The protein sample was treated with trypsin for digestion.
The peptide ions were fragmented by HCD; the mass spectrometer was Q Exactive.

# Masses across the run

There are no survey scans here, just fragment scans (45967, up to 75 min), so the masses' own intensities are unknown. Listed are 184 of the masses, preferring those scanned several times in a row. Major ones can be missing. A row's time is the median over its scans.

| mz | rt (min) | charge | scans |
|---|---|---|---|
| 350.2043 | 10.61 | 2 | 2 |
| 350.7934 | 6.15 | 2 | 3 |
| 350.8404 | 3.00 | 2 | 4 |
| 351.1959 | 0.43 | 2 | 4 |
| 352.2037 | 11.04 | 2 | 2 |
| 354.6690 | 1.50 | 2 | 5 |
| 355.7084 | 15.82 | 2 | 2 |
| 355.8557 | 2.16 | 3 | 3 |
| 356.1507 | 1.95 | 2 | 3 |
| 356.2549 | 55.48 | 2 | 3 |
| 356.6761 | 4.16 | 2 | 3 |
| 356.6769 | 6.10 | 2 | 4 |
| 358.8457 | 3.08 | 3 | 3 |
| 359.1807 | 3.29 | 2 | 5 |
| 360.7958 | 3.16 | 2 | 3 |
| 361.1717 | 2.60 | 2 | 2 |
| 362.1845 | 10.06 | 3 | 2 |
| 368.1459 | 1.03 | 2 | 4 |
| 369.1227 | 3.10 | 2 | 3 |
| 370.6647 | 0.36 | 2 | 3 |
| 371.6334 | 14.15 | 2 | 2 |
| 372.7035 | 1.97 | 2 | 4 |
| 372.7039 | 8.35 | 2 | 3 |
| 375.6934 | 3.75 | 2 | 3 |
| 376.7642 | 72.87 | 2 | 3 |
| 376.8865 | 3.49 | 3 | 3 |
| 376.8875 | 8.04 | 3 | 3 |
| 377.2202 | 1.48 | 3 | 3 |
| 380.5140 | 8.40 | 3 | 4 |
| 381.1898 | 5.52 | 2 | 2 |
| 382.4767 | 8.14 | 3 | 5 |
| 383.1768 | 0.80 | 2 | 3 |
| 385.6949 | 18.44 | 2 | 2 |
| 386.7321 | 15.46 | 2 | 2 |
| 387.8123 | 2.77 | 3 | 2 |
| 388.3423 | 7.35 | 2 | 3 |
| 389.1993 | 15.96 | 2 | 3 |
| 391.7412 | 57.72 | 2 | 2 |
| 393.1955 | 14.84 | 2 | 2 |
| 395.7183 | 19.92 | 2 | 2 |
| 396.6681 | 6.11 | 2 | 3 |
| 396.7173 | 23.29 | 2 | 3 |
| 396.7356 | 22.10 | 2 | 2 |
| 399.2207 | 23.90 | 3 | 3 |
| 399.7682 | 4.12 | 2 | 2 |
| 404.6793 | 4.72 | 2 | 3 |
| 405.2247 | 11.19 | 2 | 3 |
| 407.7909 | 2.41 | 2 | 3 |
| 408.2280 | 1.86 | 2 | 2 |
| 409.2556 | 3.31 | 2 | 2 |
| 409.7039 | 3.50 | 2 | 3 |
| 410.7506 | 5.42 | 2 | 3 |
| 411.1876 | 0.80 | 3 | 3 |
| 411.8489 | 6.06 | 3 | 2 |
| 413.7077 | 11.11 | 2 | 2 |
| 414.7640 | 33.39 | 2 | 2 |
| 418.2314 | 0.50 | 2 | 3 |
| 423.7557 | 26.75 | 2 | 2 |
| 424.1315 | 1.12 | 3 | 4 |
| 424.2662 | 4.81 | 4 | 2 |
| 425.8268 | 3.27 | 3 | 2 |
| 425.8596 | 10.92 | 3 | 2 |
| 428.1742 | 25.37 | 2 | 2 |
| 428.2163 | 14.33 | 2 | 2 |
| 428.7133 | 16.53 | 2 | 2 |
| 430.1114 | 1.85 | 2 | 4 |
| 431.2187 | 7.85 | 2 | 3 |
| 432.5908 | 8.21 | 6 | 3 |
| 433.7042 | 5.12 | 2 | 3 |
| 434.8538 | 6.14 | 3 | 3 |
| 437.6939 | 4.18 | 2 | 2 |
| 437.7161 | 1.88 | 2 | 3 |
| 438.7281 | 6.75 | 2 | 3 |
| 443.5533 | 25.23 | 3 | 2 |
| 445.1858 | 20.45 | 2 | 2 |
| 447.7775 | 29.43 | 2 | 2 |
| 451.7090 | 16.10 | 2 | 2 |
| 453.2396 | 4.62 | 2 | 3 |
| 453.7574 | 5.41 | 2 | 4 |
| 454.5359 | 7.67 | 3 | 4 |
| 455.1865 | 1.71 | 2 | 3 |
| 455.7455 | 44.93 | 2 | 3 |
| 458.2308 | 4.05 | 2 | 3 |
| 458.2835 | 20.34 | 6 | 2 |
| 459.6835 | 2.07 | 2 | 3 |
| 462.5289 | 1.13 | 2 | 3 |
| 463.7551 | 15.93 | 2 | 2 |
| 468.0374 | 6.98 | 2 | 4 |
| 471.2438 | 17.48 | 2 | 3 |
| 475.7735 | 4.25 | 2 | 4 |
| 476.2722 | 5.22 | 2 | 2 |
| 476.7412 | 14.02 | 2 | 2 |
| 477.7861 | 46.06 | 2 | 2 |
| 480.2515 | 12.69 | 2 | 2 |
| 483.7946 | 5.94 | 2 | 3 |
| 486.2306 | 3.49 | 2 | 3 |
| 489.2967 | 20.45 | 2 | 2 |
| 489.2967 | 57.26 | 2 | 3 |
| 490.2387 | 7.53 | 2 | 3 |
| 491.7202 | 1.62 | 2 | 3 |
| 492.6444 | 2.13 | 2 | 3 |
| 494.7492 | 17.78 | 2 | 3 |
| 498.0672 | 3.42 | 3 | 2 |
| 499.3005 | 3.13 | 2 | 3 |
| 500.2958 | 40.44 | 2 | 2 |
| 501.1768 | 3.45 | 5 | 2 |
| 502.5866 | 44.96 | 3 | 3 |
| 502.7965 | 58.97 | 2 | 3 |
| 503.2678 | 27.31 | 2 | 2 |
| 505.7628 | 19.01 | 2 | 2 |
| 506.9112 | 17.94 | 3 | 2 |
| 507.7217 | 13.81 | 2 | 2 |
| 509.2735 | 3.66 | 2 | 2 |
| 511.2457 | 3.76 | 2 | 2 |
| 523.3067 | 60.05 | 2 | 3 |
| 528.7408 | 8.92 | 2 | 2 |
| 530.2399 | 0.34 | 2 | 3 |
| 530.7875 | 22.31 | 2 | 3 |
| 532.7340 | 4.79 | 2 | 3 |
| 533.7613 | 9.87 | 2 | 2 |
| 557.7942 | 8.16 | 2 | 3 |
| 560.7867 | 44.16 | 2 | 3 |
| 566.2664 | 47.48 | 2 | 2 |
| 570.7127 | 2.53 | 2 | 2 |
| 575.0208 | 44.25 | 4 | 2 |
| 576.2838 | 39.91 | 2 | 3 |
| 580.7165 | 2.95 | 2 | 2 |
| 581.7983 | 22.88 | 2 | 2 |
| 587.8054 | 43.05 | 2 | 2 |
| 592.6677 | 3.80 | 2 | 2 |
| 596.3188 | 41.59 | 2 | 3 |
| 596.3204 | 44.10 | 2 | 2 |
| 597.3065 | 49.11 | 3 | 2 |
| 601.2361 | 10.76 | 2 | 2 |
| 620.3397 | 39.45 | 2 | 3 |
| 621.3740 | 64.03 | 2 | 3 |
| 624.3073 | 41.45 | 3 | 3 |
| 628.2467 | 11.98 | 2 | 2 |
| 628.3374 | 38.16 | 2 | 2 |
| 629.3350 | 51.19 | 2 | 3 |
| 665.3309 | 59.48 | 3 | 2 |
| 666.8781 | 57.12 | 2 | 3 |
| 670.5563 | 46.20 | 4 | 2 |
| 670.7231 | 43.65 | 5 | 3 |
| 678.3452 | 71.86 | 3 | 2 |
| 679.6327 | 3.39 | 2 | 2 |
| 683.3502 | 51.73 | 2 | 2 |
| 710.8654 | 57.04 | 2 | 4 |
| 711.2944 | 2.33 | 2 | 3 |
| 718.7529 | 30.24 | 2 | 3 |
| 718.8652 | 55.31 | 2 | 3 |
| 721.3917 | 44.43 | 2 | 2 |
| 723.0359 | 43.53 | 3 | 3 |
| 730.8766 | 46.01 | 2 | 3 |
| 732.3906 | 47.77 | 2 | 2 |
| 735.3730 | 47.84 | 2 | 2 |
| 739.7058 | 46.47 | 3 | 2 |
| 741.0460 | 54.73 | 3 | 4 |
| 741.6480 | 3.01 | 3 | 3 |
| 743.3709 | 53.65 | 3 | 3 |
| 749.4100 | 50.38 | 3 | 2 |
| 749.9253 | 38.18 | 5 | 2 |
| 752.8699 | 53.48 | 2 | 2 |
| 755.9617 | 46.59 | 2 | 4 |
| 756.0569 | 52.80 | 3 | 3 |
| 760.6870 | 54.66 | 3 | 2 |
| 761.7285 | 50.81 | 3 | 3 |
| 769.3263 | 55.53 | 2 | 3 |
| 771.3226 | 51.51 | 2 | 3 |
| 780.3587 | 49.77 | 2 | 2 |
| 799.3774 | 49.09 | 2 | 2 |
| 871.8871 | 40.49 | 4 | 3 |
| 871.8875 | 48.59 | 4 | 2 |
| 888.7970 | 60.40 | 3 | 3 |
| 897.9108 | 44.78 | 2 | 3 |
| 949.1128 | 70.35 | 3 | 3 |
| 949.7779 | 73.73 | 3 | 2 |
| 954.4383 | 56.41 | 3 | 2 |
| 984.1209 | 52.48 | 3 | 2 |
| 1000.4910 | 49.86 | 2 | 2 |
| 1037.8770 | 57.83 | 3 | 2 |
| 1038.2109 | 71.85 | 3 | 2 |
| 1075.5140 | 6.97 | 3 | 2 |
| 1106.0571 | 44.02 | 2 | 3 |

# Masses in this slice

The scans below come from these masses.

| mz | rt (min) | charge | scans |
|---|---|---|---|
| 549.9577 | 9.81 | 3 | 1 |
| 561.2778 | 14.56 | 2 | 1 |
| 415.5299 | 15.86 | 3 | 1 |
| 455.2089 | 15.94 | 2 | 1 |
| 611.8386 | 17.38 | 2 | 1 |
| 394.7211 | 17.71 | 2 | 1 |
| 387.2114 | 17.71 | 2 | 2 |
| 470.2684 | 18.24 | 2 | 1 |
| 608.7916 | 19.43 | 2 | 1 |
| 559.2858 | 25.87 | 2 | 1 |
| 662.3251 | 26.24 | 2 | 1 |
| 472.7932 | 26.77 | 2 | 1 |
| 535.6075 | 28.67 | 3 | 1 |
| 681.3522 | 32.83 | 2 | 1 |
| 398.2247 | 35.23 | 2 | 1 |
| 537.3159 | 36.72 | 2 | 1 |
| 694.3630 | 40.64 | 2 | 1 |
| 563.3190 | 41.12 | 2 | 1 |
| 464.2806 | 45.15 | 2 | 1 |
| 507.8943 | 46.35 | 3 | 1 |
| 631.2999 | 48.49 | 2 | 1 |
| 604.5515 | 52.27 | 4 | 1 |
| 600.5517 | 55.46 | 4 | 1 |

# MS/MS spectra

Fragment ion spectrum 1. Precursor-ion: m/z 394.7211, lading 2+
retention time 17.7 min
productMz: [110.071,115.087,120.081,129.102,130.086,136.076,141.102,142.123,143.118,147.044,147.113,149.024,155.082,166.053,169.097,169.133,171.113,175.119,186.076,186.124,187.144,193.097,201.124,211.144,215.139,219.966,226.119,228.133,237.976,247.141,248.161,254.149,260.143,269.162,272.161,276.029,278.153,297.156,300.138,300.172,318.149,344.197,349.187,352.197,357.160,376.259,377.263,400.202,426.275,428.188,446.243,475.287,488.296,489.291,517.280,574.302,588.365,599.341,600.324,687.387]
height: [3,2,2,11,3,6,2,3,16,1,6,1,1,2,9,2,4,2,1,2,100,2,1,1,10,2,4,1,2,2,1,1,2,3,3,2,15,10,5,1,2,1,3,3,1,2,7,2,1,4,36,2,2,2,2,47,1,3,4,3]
Identified fragments: a2 = 187.144, y6 = 574.302, y4 = 446.243, internal LG-CO = 143.118, y2 = 278.153, y1-H2O = 129.102, internal GAPA = 297.156, b2 = 215.139, internal AP = 169.097, y1 = 147.113, internal PAM = 300.138, internal GAP = 226.119, internal LG = 171.113, y1-NH3 = 130.086, y7 = 687.387, y3 = 349.187, b3 = 272.161, y5 = 517.280, y2-H2O = 260.143, internal AP-CO = 141.102, b3-H2O = 254.149, y7(2+) = 344.197
Candidates:
#1 TLGAPAMK | 99%

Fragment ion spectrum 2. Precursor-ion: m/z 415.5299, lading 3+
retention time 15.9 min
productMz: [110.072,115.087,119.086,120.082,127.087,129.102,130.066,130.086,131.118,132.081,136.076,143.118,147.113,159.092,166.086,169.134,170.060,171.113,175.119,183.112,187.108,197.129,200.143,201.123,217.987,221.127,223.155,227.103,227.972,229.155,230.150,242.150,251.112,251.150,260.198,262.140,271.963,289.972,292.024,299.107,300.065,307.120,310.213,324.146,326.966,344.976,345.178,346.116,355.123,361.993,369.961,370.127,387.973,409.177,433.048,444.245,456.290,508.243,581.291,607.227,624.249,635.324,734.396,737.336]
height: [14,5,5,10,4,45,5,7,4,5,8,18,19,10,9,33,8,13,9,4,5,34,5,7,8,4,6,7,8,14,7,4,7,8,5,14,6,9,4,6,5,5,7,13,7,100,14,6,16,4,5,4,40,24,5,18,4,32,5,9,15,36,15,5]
Identified fragments: y1-H2O = 129.102, y4 = 508.243, y3 = 409.177, y1 = 147.113, y4-CH4SO = 444.245, b5 = 624.249, y2 = 262.140, y3-CH4SO = 345.178, Imm-H = 110.072, b2 = 324.146, Imm-W = 159.092, b5-NH3 = 607.227, y1-NH3 = 130.086, b6 = 737.336
Candidates:
#1 WHQDGLVM[Oxidation]DK | 99%

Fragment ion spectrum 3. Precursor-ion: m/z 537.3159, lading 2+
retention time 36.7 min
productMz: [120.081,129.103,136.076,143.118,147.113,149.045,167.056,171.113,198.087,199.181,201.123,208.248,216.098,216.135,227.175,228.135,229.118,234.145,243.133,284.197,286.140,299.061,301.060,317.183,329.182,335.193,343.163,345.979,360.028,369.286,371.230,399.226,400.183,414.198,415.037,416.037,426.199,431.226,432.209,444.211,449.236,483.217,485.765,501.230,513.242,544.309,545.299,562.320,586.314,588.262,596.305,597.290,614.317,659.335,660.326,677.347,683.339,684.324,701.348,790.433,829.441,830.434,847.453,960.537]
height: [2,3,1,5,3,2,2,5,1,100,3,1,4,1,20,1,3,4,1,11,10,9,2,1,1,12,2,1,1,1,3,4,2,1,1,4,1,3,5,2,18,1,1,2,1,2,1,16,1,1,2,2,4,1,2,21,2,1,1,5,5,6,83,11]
Identified fragments: a2 = 199.181, y8 = 847.453, y6 = 677.347, b2 = 227.175, y4 = 449.236, y5 = 562.320, y3 = 335.193, y9 = 960.537, b3 = 284.197, internal GID = 286.140, y8-NH3 = 830.434, y8-H2O = 829.441, internal IG-CO = 143.118, y7 = 790.433, y4-NH3 = 432.209, internal IG = 171.113, y2 = 234.145, internal NT = 216.098, internal IGID = 399.226, y1-H2O = 129.103, internal ID = 229.118, internal ID-CO = 201.123, y1 = 147.113, y4-H2O = 431.226, internal DIN = 343.163, internal DINT = 444.211, y5-H2O = 544.309, y6-NH3 = 660.326, y6-H2O = 659.335, y5-NH3 = 545.299, internal INT = 329.182, y2-H2O = 216.135, internal NT-H2O = 198.087, internal IN = 228.135, y3-H2O = 317.183
Candidates:
#1 IIGIDINTSK | 99%

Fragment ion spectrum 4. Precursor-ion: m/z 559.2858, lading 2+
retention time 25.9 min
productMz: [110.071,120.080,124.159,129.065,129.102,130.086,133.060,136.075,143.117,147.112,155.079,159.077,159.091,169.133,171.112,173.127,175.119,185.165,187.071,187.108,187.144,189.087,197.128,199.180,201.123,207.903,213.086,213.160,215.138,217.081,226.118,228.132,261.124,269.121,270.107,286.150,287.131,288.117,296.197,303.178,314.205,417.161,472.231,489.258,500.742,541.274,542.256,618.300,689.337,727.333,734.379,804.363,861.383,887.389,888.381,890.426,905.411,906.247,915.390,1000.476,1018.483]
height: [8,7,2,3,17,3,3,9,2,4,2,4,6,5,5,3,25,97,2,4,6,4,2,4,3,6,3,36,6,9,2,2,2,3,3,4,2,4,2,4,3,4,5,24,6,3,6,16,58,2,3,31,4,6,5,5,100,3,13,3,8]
Identified fragments: y7 = 905.411, a2 = 185.165, y5 = 689.337, b2 = 213.160, y6 = 804.363, y1 = 175.119, y3 = 489.258, y4 = 618.300, internal TD = 217.081, y8-H2O(2+) = 500.742, Imm-W = 159.091, internal LT = 215.138, internal LT-CO = 187.144, y3-NH3 = 472.231, y7-NH3 = 888.381, internal TDAE = 417.161, internal DA-CO = 159.077, y2 = 303.178, internal TDA = 288.117, internal TD-CO = 189.087, y2-NH3 = 286.150, b3 = 314.205, internal TDA-H2O = 270.107, y8-H2O = 1000.476, b3-H2O = 296.197, internal LT-H2O = 197.128, internal DA = 187.071
Candidates:
#1 VLTDAEWQR | 99%

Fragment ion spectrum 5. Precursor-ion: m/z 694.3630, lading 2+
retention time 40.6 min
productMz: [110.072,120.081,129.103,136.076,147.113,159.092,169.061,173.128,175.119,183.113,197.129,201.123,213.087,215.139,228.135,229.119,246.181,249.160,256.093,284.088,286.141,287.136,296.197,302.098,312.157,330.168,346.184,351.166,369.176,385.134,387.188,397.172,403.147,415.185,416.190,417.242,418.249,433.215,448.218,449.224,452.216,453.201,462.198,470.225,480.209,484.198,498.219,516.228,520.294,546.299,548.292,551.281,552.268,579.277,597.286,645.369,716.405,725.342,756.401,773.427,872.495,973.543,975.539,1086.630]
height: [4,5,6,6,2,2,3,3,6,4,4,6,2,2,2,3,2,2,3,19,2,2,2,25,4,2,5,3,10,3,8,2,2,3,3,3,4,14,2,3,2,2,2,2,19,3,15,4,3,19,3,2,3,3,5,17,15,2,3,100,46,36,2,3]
Identified fragments: y8 = 773.427, y9 = 872.495, y10 = 973.543, b3 = 302.098, y5 = 546.299, b3-H2O = 284.088, y6 = 645.369, b5-H2O = 498.219, y7 = 716.405, y4 = 433.215, a4 = 387.188, y1 = 175.119, internal TV = 201.123, b6-H2O = 597.286, y3 = 346.184, b5 = 516.228, internal DLT-H2O = 312.157, internal LT-H2O = 197.129, internal TV-H2O = 183.113, internal DL = 229.119, b2-H2O = 169.061, y4-NH3 = 416.190, y11 = 1086.630, y8-NH3 = 756.401, internal TV-CO = 173.128, b4 = 415.185, internal VGA = 228.135, internal LT = 215.139, b8-H2O = 725.342, b4-H2O = 397.172, internal DLT = 330.168, internal GDL = 286.141
Candidates:
#1 EGDLTVGAVLSGNR | 99%

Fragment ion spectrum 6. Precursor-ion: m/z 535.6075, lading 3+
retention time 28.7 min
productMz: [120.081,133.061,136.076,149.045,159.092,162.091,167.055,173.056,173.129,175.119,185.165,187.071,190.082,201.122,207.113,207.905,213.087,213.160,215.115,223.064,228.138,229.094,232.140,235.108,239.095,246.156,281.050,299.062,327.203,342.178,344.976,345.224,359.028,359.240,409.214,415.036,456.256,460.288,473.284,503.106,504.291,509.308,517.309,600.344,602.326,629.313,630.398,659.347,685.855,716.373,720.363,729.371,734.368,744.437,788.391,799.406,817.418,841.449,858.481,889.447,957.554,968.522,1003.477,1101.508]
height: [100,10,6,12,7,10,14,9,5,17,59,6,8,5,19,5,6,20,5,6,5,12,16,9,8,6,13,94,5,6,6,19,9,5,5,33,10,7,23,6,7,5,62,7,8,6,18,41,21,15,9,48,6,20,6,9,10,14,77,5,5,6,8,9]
Identified fragments: Imm-F = 120.081, y13(2+) = 729.371, y6 = 659.347, y4 = 473.284, y12(2+) = 685.855, a2 = 207.113, y3 = 345.224, y1 = 175.119, y2 = 232.140, b6 = 716.373, b7 = 817.418, y4-NH3 = 456.256, b2 = 235.108, y13-H2O(2+) = 720.363, y10 = 1101.508, b7-H2O = 799.406, y5 = 602.326, b9 = 1003.477, b4 = 504.291, y7 = 788.391, y11(2+) = 629.313, internal EG = 187.071, internal PD = 213.087, internal SI-CO = 173.129, internal SI = 201.122, y2-NH3 = 215.115, b7(2+) = 409.214
Candidates:
#1 FSIRPDTEGEQLGR | 99%

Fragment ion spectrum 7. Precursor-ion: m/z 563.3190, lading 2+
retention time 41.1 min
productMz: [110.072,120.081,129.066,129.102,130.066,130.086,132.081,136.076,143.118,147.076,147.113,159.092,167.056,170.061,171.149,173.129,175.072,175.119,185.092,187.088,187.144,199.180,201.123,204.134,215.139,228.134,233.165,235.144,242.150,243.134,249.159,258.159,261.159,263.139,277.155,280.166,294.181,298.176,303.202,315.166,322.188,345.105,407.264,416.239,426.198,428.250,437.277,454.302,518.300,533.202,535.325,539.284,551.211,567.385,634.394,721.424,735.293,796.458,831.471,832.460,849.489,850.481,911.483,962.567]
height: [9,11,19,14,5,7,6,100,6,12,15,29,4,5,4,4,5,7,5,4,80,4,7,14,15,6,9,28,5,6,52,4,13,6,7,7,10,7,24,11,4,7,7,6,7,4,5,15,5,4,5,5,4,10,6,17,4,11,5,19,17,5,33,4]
Identified fragments: Imm-Y = 136.076, a2 = 249.159, b7 = 832.460, y7 = 849.489, y6 = 721.424, y1 = 147.113, y1-H2O = 129.102, internal QSV = 315.166, Imm-F = 120.081, y2 = 294.181, y3 = 407.264, y1-NH3 = 130.086, b2 = 277.155, y5 = 634.394, y7-H2O(2+) = 416.239, y4 = 535.325, y7-H2O = 831.471, y4-NH3 = 518.300, internal LQSV = 428.250, y8 = 962.567
Candidates:
#1 YLQSVQLFK | 99%

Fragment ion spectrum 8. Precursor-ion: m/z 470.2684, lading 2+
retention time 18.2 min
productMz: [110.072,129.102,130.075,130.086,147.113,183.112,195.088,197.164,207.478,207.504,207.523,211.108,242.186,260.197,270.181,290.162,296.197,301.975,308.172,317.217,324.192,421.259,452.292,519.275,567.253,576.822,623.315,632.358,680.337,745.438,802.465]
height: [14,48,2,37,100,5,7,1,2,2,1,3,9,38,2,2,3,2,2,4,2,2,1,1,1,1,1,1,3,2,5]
Identified fragments: y1 = 147.113, y1-H2O = 129.102, y2 = 260.197, y1-NH3 = 130.086, Imm-H = 110.072, y2-H2O = 242.186, b2 = 195.088, y8 = 802.465, y3 = 317.217, b7 = 680.337, b3 = 308.172, y7 = 745.438, b3-H2O = 290.162, b4 = 421.259, y6 = 632.358, y5 = 519.275, b6 = 623.315
Candidates:
#1 HGIISDGLK | 99%

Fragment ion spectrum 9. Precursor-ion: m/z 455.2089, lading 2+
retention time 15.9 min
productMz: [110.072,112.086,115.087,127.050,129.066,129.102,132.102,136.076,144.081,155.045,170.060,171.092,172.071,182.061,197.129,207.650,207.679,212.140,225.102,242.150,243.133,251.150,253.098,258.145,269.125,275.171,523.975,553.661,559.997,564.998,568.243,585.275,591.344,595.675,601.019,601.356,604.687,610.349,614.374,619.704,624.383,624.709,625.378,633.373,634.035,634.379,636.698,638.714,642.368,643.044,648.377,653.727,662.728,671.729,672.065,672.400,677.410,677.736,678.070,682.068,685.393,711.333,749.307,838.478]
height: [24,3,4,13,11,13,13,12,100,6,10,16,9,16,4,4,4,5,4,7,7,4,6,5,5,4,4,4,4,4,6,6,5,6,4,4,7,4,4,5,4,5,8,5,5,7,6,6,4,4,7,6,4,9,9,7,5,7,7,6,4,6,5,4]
Identified fragments: nothing assigned
Candidates: not identified

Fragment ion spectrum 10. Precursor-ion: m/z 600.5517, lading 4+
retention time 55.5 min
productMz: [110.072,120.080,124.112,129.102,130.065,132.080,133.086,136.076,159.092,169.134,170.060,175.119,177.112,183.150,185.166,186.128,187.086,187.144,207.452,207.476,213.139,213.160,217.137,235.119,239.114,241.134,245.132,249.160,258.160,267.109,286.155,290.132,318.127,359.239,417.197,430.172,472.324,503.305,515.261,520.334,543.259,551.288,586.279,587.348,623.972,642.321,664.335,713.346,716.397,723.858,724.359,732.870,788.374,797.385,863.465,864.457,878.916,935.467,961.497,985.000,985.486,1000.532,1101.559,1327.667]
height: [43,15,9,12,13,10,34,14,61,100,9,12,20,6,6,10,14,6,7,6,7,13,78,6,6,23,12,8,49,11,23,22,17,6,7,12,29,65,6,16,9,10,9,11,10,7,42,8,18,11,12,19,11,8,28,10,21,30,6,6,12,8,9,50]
Identified fragments: a2 = 217.137, Imm-W = 159.092, y11 = 1327.667, internal WV-CO = 258.160, Imm-H = 110.072, y11(2+) = 664.335, b7 = 935.467, y4 = 472.324, y7 = 863.465, internal WV = 286.155, internal MW-CO = 290.132, y14(2+) = 878.916, y12(2+) = 732.870, y6 = 716.397, internal MW = 318.127, Imm-F = 120.080, Imm-Y = 136.076, internal VL = 213.160, internal YEH = 430.172, y1 = 175.119, b2 = 245.132, y12-NH3(2+) = 724.359, y5 = 587.348, y12-H2O(2+) = 723.858, y13-H2O(2+) = 788.374, internal EH = 267.109, y9(2+) = 551.288, y15(3+) = 623.972, y9 = 1101.559, y14(3+) = 586.279, internal LYEH = 543.259, y13(2+) = 797.385, y8 = 1000.532, internal MWV = 417.197, internal HP = 235.119, internal VL-CO = 185.166, internal TH = 239.114, y16(2+) = 985.000, y3 = 359.239
Candidates:
#1 IMWVLYEHPETHFEDLALR | 99%

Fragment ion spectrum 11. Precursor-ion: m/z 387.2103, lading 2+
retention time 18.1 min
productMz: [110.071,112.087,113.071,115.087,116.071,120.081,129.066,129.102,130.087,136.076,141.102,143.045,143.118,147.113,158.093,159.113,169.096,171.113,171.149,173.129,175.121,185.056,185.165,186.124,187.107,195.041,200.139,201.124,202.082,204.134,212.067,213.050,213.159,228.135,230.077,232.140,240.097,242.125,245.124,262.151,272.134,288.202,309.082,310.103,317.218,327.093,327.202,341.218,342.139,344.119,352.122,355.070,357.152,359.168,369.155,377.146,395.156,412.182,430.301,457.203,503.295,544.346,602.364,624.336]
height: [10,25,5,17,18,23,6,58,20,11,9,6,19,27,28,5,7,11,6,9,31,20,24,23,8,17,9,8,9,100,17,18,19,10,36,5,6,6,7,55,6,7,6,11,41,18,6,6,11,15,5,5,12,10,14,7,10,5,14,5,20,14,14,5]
Identified fragments: y2 = 204.134, y1-H2O = 129.102, y3 = 317.218, b2 = 230.077, y1 = 147.113, y2-H2O = 186.124, y1-NH3 = 130.087, b3-NH3 = 327.093, b2-NH3 = 213.050, b2-H2O = 212.067, b3 = 344.119, y5 = 544.346, y4 = 430.301, a2 = 202.082, y2-NH3 = 187.107, internal NLL = 341.218, b4 = 457.203
Candidates:
#1 DNNLLGK | 80%
#2 DNNILGK | 20%
The sequence fits with Ile and with Leu.

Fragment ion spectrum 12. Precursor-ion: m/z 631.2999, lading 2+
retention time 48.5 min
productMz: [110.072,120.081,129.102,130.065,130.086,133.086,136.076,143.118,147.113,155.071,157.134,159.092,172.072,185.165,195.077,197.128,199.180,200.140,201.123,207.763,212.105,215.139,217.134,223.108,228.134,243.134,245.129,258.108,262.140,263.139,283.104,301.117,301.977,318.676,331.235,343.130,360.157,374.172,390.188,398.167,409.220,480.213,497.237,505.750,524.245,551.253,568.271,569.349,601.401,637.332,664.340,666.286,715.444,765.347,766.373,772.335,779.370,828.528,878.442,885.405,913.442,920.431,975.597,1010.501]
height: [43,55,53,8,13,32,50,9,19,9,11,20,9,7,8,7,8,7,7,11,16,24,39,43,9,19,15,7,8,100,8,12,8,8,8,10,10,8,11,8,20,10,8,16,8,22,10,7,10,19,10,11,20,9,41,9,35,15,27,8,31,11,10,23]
Identified fragments: y2 = 263.139, Imm-F = 120.081, b6-NH3 = 551.253, b2 = 212.105, y2-H2O = 245.129, b5-NH3 = 480.213, y3-NH3 = 360.157, b6 = 568.271, b8 = 772.335, internal GVA = 228.134, y7 = 765.347, b5 = 497.237, b4 = 398.167, b9 = 885.405, b2-NH3 = 195.077
Candidates:
#1 NPEGVAM[Oxidation]GINPF | 99%

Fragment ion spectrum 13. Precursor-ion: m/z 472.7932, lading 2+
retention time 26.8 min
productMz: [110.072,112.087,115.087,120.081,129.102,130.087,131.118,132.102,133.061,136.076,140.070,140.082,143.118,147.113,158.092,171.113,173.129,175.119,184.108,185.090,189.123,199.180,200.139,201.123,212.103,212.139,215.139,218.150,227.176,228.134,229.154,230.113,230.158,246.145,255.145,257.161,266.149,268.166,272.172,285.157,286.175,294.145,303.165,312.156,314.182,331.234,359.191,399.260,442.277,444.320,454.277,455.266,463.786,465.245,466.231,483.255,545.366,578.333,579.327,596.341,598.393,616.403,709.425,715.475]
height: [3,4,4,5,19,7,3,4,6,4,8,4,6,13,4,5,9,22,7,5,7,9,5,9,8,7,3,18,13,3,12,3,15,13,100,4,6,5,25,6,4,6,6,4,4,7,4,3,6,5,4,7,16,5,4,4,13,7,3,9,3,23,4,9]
Identified fragments: y6 = 616.403, y1-H2O = 129.102, y2 = 218.150, precursor-H2O(2+) = 463.786, y5 = 545.366, y1 = 147.113, y7 = 715.475, b6-H2O = 596.341, y2-NH3 = 201.123, b2-H2O = 212.103, y3 = 331.234, y1-NH3 = 130.087, y4 = 444.320, internal ATL-H2O = 268.166, y2-H2O = 200.139, b5-H2O = 483.255, internal ATL = 286.175, b7-H2O = 709.425, b3-NH3 = 312.156, y6-H2O = 598.393, internal ATLI = 399.260, b2 = 230.113
Candidates:
#1 QTVATLIAK | 99%

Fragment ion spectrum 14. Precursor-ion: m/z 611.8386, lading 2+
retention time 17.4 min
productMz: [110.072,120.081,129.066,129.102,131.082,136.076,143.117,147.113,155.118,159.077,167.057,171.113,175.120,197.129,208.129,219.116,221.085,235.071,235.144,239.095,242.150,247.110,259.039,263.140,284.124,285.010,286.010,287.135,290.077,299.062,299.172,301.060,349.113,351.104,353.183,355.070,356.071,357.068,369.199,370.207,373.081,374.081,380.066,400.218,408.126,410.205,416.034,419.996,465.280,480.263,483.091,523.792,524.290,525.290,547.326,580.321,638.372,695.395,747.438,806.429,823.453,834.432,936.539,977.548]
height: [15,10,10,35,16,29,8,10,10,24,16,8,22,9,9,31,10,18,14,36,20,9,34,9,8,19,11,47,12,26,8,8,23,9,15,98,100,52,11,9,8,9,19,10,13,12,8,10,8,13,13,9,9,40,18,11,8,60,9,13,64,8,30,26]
Identified fragments: y8 = 823.453, y7 = 695.395, b3 = 287.135, y5 = 525.290, y9 = 936.539, b2 = 159.077, y1 = 175.120, a2 = 131.082, Imm-H = 110.072, y8-NH3 = 806.429, y3 = 369.199, b4 = 400.218, internal QIQ = 370.207, y10-NH3(2+) = 524.290, y6 = 638.372, internal IQG = 299.172
Candidates:
#1 SAQIQGIGVGHR | 99%

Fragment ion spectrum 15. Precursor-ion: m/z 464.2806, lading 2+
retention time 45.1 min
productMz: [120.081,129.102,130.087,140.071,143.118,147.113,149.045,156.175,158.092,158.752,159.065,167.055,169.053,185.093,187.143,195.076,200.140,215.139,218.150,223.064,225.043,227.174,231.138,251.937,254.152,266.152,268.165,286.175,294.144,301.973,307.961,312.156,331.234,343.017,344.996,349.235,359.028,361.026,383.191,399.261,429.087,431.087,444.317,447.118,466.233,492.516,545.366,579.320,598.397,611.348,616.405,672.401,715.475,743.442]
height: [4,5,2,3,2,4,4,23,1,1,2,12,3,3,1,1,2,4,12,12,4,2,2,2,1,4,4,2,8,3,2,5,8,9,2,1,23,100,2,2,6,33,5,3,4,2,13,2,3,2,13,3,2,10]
Compared with scan 13, the neutral mass is about 17.03 Da lighter. Recurring here: that scan's y1, y2, y3, y4, y5, y6 and y7.
Identified fragments: y5 = 545.366, y6 = 616.405, y2 = 218.150, b3-H2O = 294.144, y3 = 331.234, y4 = 444.317, b3 = 312.156, y1-H2O = 129.102, y1 = 147.113, b5-H2O = 466.233, internal ATL-H2O = 268.165, y6-H2O = 598.397, a2 = 185.093, b4 = 383.191, internal ATL = 286.175, y1-NH3 = 130.087, internal ATLI = 399.261, y7 = 715.475, b6-H2O = 579.320, y2-H2O = 200.140, y7-H2O(2+) = 349.235, b2-H2O = 195.076
Candidates:
#1 [Gln->pyro-Glu]-QTVATLIAK | 99%

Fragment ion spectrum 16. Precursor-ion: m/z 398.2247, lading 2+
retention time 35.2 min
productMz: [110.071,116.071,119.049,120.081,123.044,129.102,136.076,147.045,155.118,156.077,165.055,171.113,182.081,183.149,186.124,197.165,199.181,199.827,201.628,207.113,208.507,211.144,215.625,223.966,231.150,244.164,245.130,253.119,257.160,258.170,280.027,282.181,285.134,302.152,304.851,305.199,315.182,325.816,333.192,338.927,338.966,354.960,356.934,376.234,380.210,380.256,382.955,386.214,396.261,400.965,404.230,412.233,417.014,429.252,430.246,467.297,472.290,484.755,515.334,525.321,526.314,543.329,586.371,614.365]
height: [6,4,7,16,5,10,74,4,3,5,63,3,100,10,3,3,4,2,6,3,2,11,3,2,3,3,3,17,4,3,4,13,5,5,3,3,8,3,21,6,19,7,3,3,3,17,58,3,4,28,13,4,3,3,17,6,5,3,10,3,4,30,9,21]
Identified fragments: y1 = 182.081, Imm-Y = 136.076, b5 = 543.329, b3 = 333.192, b6 = 614.365, b4 = 430.246, y2 = 253.119, Imm-F = 120.081, internal PLA = 282.181, internal PL = 211.144, a5 = 515.334, internal PL-CO = 183.149, a6 = 586.371, b3-H2O = 315.182, internal GFP = 302.152, b4-H2O = 412.233, b2 = 186.124, b4-NH3(2+) = 207.113, b4(2+) = 215.625, internal FPLA = 429.252, internal FP = 245.130, b5-H2O = 525.321, a3 = 305.199
Candidates:
#1 KGFPLAY | 90%

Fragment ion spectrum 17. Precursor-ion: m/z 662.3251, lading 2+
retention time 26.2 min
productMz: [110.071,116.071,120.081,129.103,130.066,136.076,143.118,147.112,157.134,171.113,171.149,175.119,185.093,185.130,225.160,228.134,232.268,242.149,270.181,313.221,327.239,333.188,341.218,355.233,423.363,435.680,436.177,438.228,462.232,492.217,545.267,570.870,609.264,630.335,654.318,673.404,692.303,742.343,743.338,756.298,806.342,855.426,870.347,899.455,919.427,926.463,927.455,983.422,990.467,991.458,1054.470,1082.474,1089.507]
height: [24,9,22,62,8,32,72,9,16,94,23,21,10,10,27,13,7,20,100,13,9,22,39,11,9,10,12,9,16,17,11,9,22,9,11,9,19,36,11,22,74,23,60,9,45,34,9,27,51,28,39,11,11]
Identified fragments: b3 = 270.181, b2 = 171.113, y7-CH4SO = 806.342, a2 = 143.118, y7 = 870.347, y9-CH4SO = 990.467, y8-CH4SO = 919.427, b4 = 341.218, y9 = 1054.470, b9 = 991.458, y8 = 983.422, y5 = 609.264, y3 = 333.188, y6 = 756.298, y1 = 175.119, y6-CH4SO = 692.303, y8(2+) = 492.217, internal AL-CO = 157.134, y4 = 462.232, internal LN = 228.134, a4 = 313.221, y5-CH4SO = 545.267, internal AL = 185.130, y7(2+) = 435.680, b9-CH4SO = 927.455
Candidates:
#1 GLVALNM[Oxidation]M[Oxidation]EGTR | 99%

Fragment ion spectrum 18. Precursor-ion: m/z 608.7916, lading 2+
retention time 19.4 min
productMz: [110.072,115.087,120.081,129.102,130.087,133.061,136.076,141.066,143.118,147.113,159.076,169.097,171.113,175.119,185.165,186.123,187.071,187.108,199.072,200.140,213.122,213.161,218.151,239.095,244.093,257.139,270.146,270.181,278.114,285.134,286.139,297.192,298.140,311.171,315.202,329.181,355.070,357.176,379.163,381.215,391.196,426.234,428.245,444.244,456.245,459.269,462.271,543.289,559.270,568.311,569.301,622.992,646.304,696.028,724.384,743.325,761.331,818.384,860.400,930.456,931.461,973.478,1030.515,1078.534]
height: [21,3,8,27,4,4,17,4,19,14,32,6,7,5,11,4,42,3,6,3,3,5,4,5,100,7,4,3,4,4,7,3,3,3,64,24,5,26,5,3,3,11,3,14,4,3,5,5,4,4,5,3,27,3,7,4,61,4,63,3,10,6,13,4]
Identified fragments: b3 = 244.093, y3 = 315.202, y8 = 860.400, y7 = 761.331, b2 = 187.071, a2 = 159.076, y6 = 646.304, y1-H2O = 129.102, b4 = 357.176, a4 = 329.181, internal GL-CO = 143.118, y4 = 444.244, y1 = 147.113, y4-H2O = 426.234, internal LV-CO = 185.165, internal GL = 171.113, internal PA = 169.097, y9 = 973.478, internal LV = 213.161, y1-NH3 = 130.087, y7-H2O = 743.325, y5 = 559.270, y2 = 218.151, b5 = 456.245, internal EPA = 298.140, y2-H2O = 200.140, y3-H2O = 297.192, internal GLV = 270.181
Candidates:
#1 DAGLVDSDEPAK | 99%

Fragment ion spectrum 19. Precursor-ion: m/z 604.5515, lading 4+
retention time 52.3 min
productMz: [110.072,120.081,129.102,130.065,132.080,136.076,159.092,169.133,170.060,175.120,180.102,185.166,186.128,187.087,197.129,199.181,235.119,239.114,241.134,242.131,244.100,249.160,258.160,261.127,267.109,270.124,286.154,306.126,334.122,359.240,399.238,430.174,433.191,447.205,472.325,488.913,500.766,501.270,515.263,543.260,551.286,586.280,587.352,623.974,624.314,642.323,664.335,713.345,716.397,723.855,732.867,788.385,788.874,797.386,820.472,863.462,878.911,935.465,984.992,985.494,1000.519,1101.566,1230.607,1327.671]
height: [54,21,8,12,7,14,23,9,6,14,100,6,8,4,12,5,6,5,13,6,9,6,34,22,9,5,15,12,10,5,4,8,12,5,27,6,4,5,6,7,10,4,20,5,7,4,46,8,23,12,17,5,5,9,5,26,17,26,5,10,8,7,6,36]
Compared with scan 10, the neutral mass is about 16.00 Da heavier. The peaks in common include that scan's y11, y11(2+), y12(2+), y13(2+), y14(2+), y14(3+), y15(3+) and y16(2+). Shifted by that mass: scan 10's b2 to 261.127.
Identified fragments: Imm-H = 110.072, y11(2+) = 664.335, y11 = 1327.671, internal WV-CO = 258.160, y4 = 472.325, y15(2+) = 935.465, y7 = 863.462, y6 = 716.397, Imm-W = 159.092, b2 = 261.127, Imm-F = 120.081, y5 = 587.352, y12(2+) = 732.867, y14(2+) = 878.911, internal WV = 286.154, Imm-Y = 136.076, y1 = 175.120, internal M[Oxidation]W-CO = 306.126, y12-H2O(2+) = 723.855, b2-CH4SO = 197.129, internal M[Oxidation]WV = 433.191, internal M[Oxidation]W = 334.122, y16(2+) 13C = 985.494, y9(2+) = 551.286, internal EH = 267.109, y13(2+) = 797.386, internal YEH = 430.174, y8 = 1000.519, y9 = 1101.566, y15(3+) 13C = 624.314, y12(3+) = 488.913, internal HP = 235.119, y10 = 1230.607, y16(2+) = 984.992, b3 = 447.205, y15(3+) = 623.974, y13-NH3(2+) = 788.874, internal TH = 239.114, y13-H2O(2+) = 788.385, y3 = 359.240, y14(3+) = 586.280, y8(2+) = 500.766, internal WVL = 399.238
Candidates:
#1 IM[Oxidation]WVLYEHPETHFEDLALR | 99%

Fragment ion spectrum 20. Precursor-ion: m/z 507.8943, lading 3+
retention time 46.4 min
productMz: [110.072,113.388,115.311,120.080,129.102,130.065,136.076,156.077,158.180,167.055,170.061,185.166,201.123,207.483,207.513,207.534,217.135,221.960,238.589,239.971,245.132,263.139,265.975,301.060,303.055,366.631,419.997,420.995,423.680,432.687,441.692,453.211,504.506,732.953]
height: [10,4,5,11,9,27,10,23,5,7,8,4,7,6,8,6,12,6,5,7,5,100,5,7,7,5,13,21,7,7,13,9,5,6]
Identified fragments: nothing assigned
Candidates: no reliable match

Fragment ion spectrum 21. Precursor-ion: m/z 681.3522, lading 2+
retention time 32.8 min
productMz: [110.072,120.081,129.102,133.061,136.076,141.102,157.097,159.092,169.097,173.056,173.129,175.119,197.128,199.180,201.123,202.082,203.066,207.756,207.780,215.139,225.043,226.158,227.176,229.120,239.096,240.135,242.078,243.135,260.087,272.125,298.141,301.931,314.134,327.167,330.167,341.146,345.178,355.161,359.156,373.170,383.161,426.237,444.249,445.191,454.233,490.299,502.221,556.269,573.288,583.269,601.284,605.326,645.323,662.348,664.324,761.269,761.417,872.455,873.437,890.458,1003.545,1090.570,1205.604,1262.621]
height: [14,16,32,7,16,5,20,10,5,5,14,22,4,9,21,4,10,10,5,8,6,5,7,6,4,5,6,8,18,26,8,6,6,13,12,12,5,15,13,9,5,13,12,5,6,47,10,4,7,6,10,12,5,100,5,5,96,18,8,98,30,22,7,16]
Identified fragments: y6 = 662.348, y8 = 890.458, y7 = 761.417, y4 = 490.299, a2 = 129.102, y9 = 1003.545, b3 = 272.125, y1 = 175.119, y10 = 1090.570, internal SL = 201.123, b2 = 157.097, internal GDS = 260.087, y8-H2O = 872.455, y12 = 1262.621, internal SL-CO = 173.129, b4 = 359.156, y5 = 605.326, b4-H2O = 341.146, internal SLE = 330.167, b6 = 601.284, internal DS = 203.066, internal GDSL = 373.170, internal LE = 243.135, internal TL = 215.139, y8-NH3 = 873.437, a6 = 573.288, y11 = 1205.604, internal EV = 229.120, internal GDS-H2O = 242.078, b5-H2O = 454.233, b6-H2O = 583.269, internal DSLE = 445.191, y6-NH3 = 645.323, internal GD = 173.056, internal TL-H2O = 197.128
Candidates:
#1 VGDSLEVGDTTLR | 99%

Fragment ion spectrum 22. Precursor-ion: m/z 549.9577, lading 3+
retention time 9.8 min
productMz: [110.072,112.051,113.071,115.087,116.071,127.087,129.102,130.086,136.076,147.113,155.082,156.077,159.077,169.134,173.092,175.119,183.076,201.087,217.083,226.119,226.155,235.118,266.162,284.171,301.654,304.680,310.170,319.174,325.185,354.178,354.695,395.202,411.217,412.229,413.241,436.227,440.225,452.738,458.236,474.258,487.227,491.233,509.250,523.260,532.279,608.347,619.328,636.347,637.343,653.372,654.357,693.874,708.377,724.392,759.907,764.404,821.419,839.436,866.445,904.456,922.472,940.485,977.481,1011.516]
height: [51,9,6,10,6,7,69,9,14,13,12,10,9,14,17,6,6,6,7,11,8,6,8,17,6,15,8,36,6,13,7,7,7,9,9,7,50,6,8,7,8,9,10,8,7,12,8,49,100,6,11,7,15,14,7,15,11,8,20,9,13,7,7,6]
Identified fragments: y5 = 637.343, y1-H2O = 129.102, Imm-H = 110.072, b4-H2O = 440.225, b6-H2O = 636.347, y5(2+) = 319.174, y8 = 866.445, a2 = 173.092, y2 = 284.171, b7-H2O = 764.404, y6 = 708.377, y13(2+) = 724.392, y1 = 147.113, internal PQQ = 354.178, b9-H2O = 922.472, b6 = 654.357, b8-H2O = 821.419, internal PQ = 226.119, y3 = 412.229, y1-NH3 = 130.086, internal GT = 159.077, internal PQQH = 491.233, b4 = 458.236, y2-H2O = 266.162, b8 = 839.436, y4-NH3 = 523.260, y6(2+) = 354.695, b9 = 940.485, y14(2+) = 759.907, b8-H2O(2+) = 411.217, y3-NH3 = 395.202, y9-NH3 = 977.481, b2-H2O = 183.076, b10 = 1011.516, internal PVQ = 325.185, b2 = 201.087
Candidates:
#1 EATRPVQGTAPQQHK | 99%

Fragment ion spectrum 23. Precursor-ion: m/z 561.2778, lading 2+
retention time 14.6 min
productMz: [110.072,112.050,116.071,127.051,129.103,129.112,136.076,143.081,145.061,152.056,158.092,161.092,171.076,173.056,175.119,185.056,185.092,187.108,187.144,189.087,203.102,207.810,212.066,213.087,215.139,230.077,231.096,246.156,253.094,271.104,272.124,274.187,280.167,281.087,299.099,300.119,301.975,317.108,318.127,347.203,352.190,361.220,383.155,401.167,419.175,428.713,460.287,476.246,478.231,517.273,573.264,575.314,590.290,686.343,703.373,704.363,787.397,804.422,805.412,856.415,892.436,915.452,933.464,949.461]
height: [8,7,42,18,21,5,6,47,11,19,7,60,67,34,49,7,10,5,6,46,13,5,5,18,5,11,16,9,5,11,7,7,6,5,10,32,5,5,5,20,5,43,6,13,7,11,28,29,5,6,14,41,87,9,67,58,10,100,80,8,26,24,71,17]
Identified fragments: y7 = 804.422, y5 = 590.290, y8 = 933.464, b2-H2O = 171.076, y6 = 703.373, a2 = 161.092, y1 = 175.119, b2 = 189.087, y3 = 361.220, b3-H2O = 300.119, y4 = 476.246, y8-H2O = 915.452, internal TE-H2O = 213.087, internal TE = 231.096, y5-NH3 = 573.264, b4-H2O = 401.167, internal TE-CO = 203.102, internal ND = 230.077, y7-NH3 = 787.397, internal NDS-H2O = 299.099, y6-NH3 = 686.343, b4 = 419.175, y2 = 274.187, y1-NH3 = 158.092, internal TL-CO = 187.144, y6(2+) = 352.190, internal SV = 187.108, internal TL = 215.139, internal NDS = 317.108, Imm-R = 129.112, b3 = 318.127
Candidates:
#1 STETLNDSVR | 99%

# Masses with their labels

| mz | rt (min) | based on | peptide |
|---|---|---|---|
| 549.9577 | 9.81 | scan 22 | EATRPVQGTAPQQHK |
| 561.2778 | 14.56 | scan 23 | STETLNDSVR |
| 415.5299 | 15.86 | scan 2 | WHQDGLVM[Oxidation]DK |
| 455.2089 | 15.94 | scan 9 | not assigned |
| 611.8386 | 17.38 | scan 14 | SAQIQGIGVGHR |
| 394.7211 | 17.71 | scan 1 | TLGAPAMK |
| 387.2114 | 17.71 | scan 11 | DNNLLGK (I or L uncertain) |
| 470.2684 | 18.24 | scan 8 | HGIISDGLK |
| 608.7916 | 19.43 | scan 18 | DAGLVDSDEPAK |
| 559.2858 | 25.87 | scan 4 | VLTDAEWQR |
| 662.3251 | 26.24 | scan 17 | GLVALNM[Oxidation]M[Oxidation]EGTR |
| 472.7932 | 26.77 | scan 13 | QTVATLIAK |
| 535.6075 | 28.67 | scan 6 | FSIRPDTEGEQLGR |
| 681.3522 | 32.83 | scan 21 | VGDSLEVGDTTLR |
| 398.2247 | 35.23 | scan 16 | KGFPLAY |
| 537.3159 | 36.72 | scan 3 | IIGIDINTSK |
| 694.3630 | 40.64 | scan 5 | EGDLTVGAVLSGNR |
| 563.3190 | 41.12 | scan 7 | YLQSVQLFK |
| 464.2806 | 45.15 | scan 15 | [Gln->pyro-Glu]-QTVATLIAK |
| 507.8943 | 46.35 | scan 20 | not assigned |
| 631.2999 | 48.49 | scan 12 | NPEGVAM[Oxidation]GINPF |
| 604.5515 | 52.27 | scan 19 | IM[Oxidation]WVLYEHPETHFEDLALR |
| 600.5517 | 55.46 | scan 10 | IMWVLYEHPETHFEDLALR |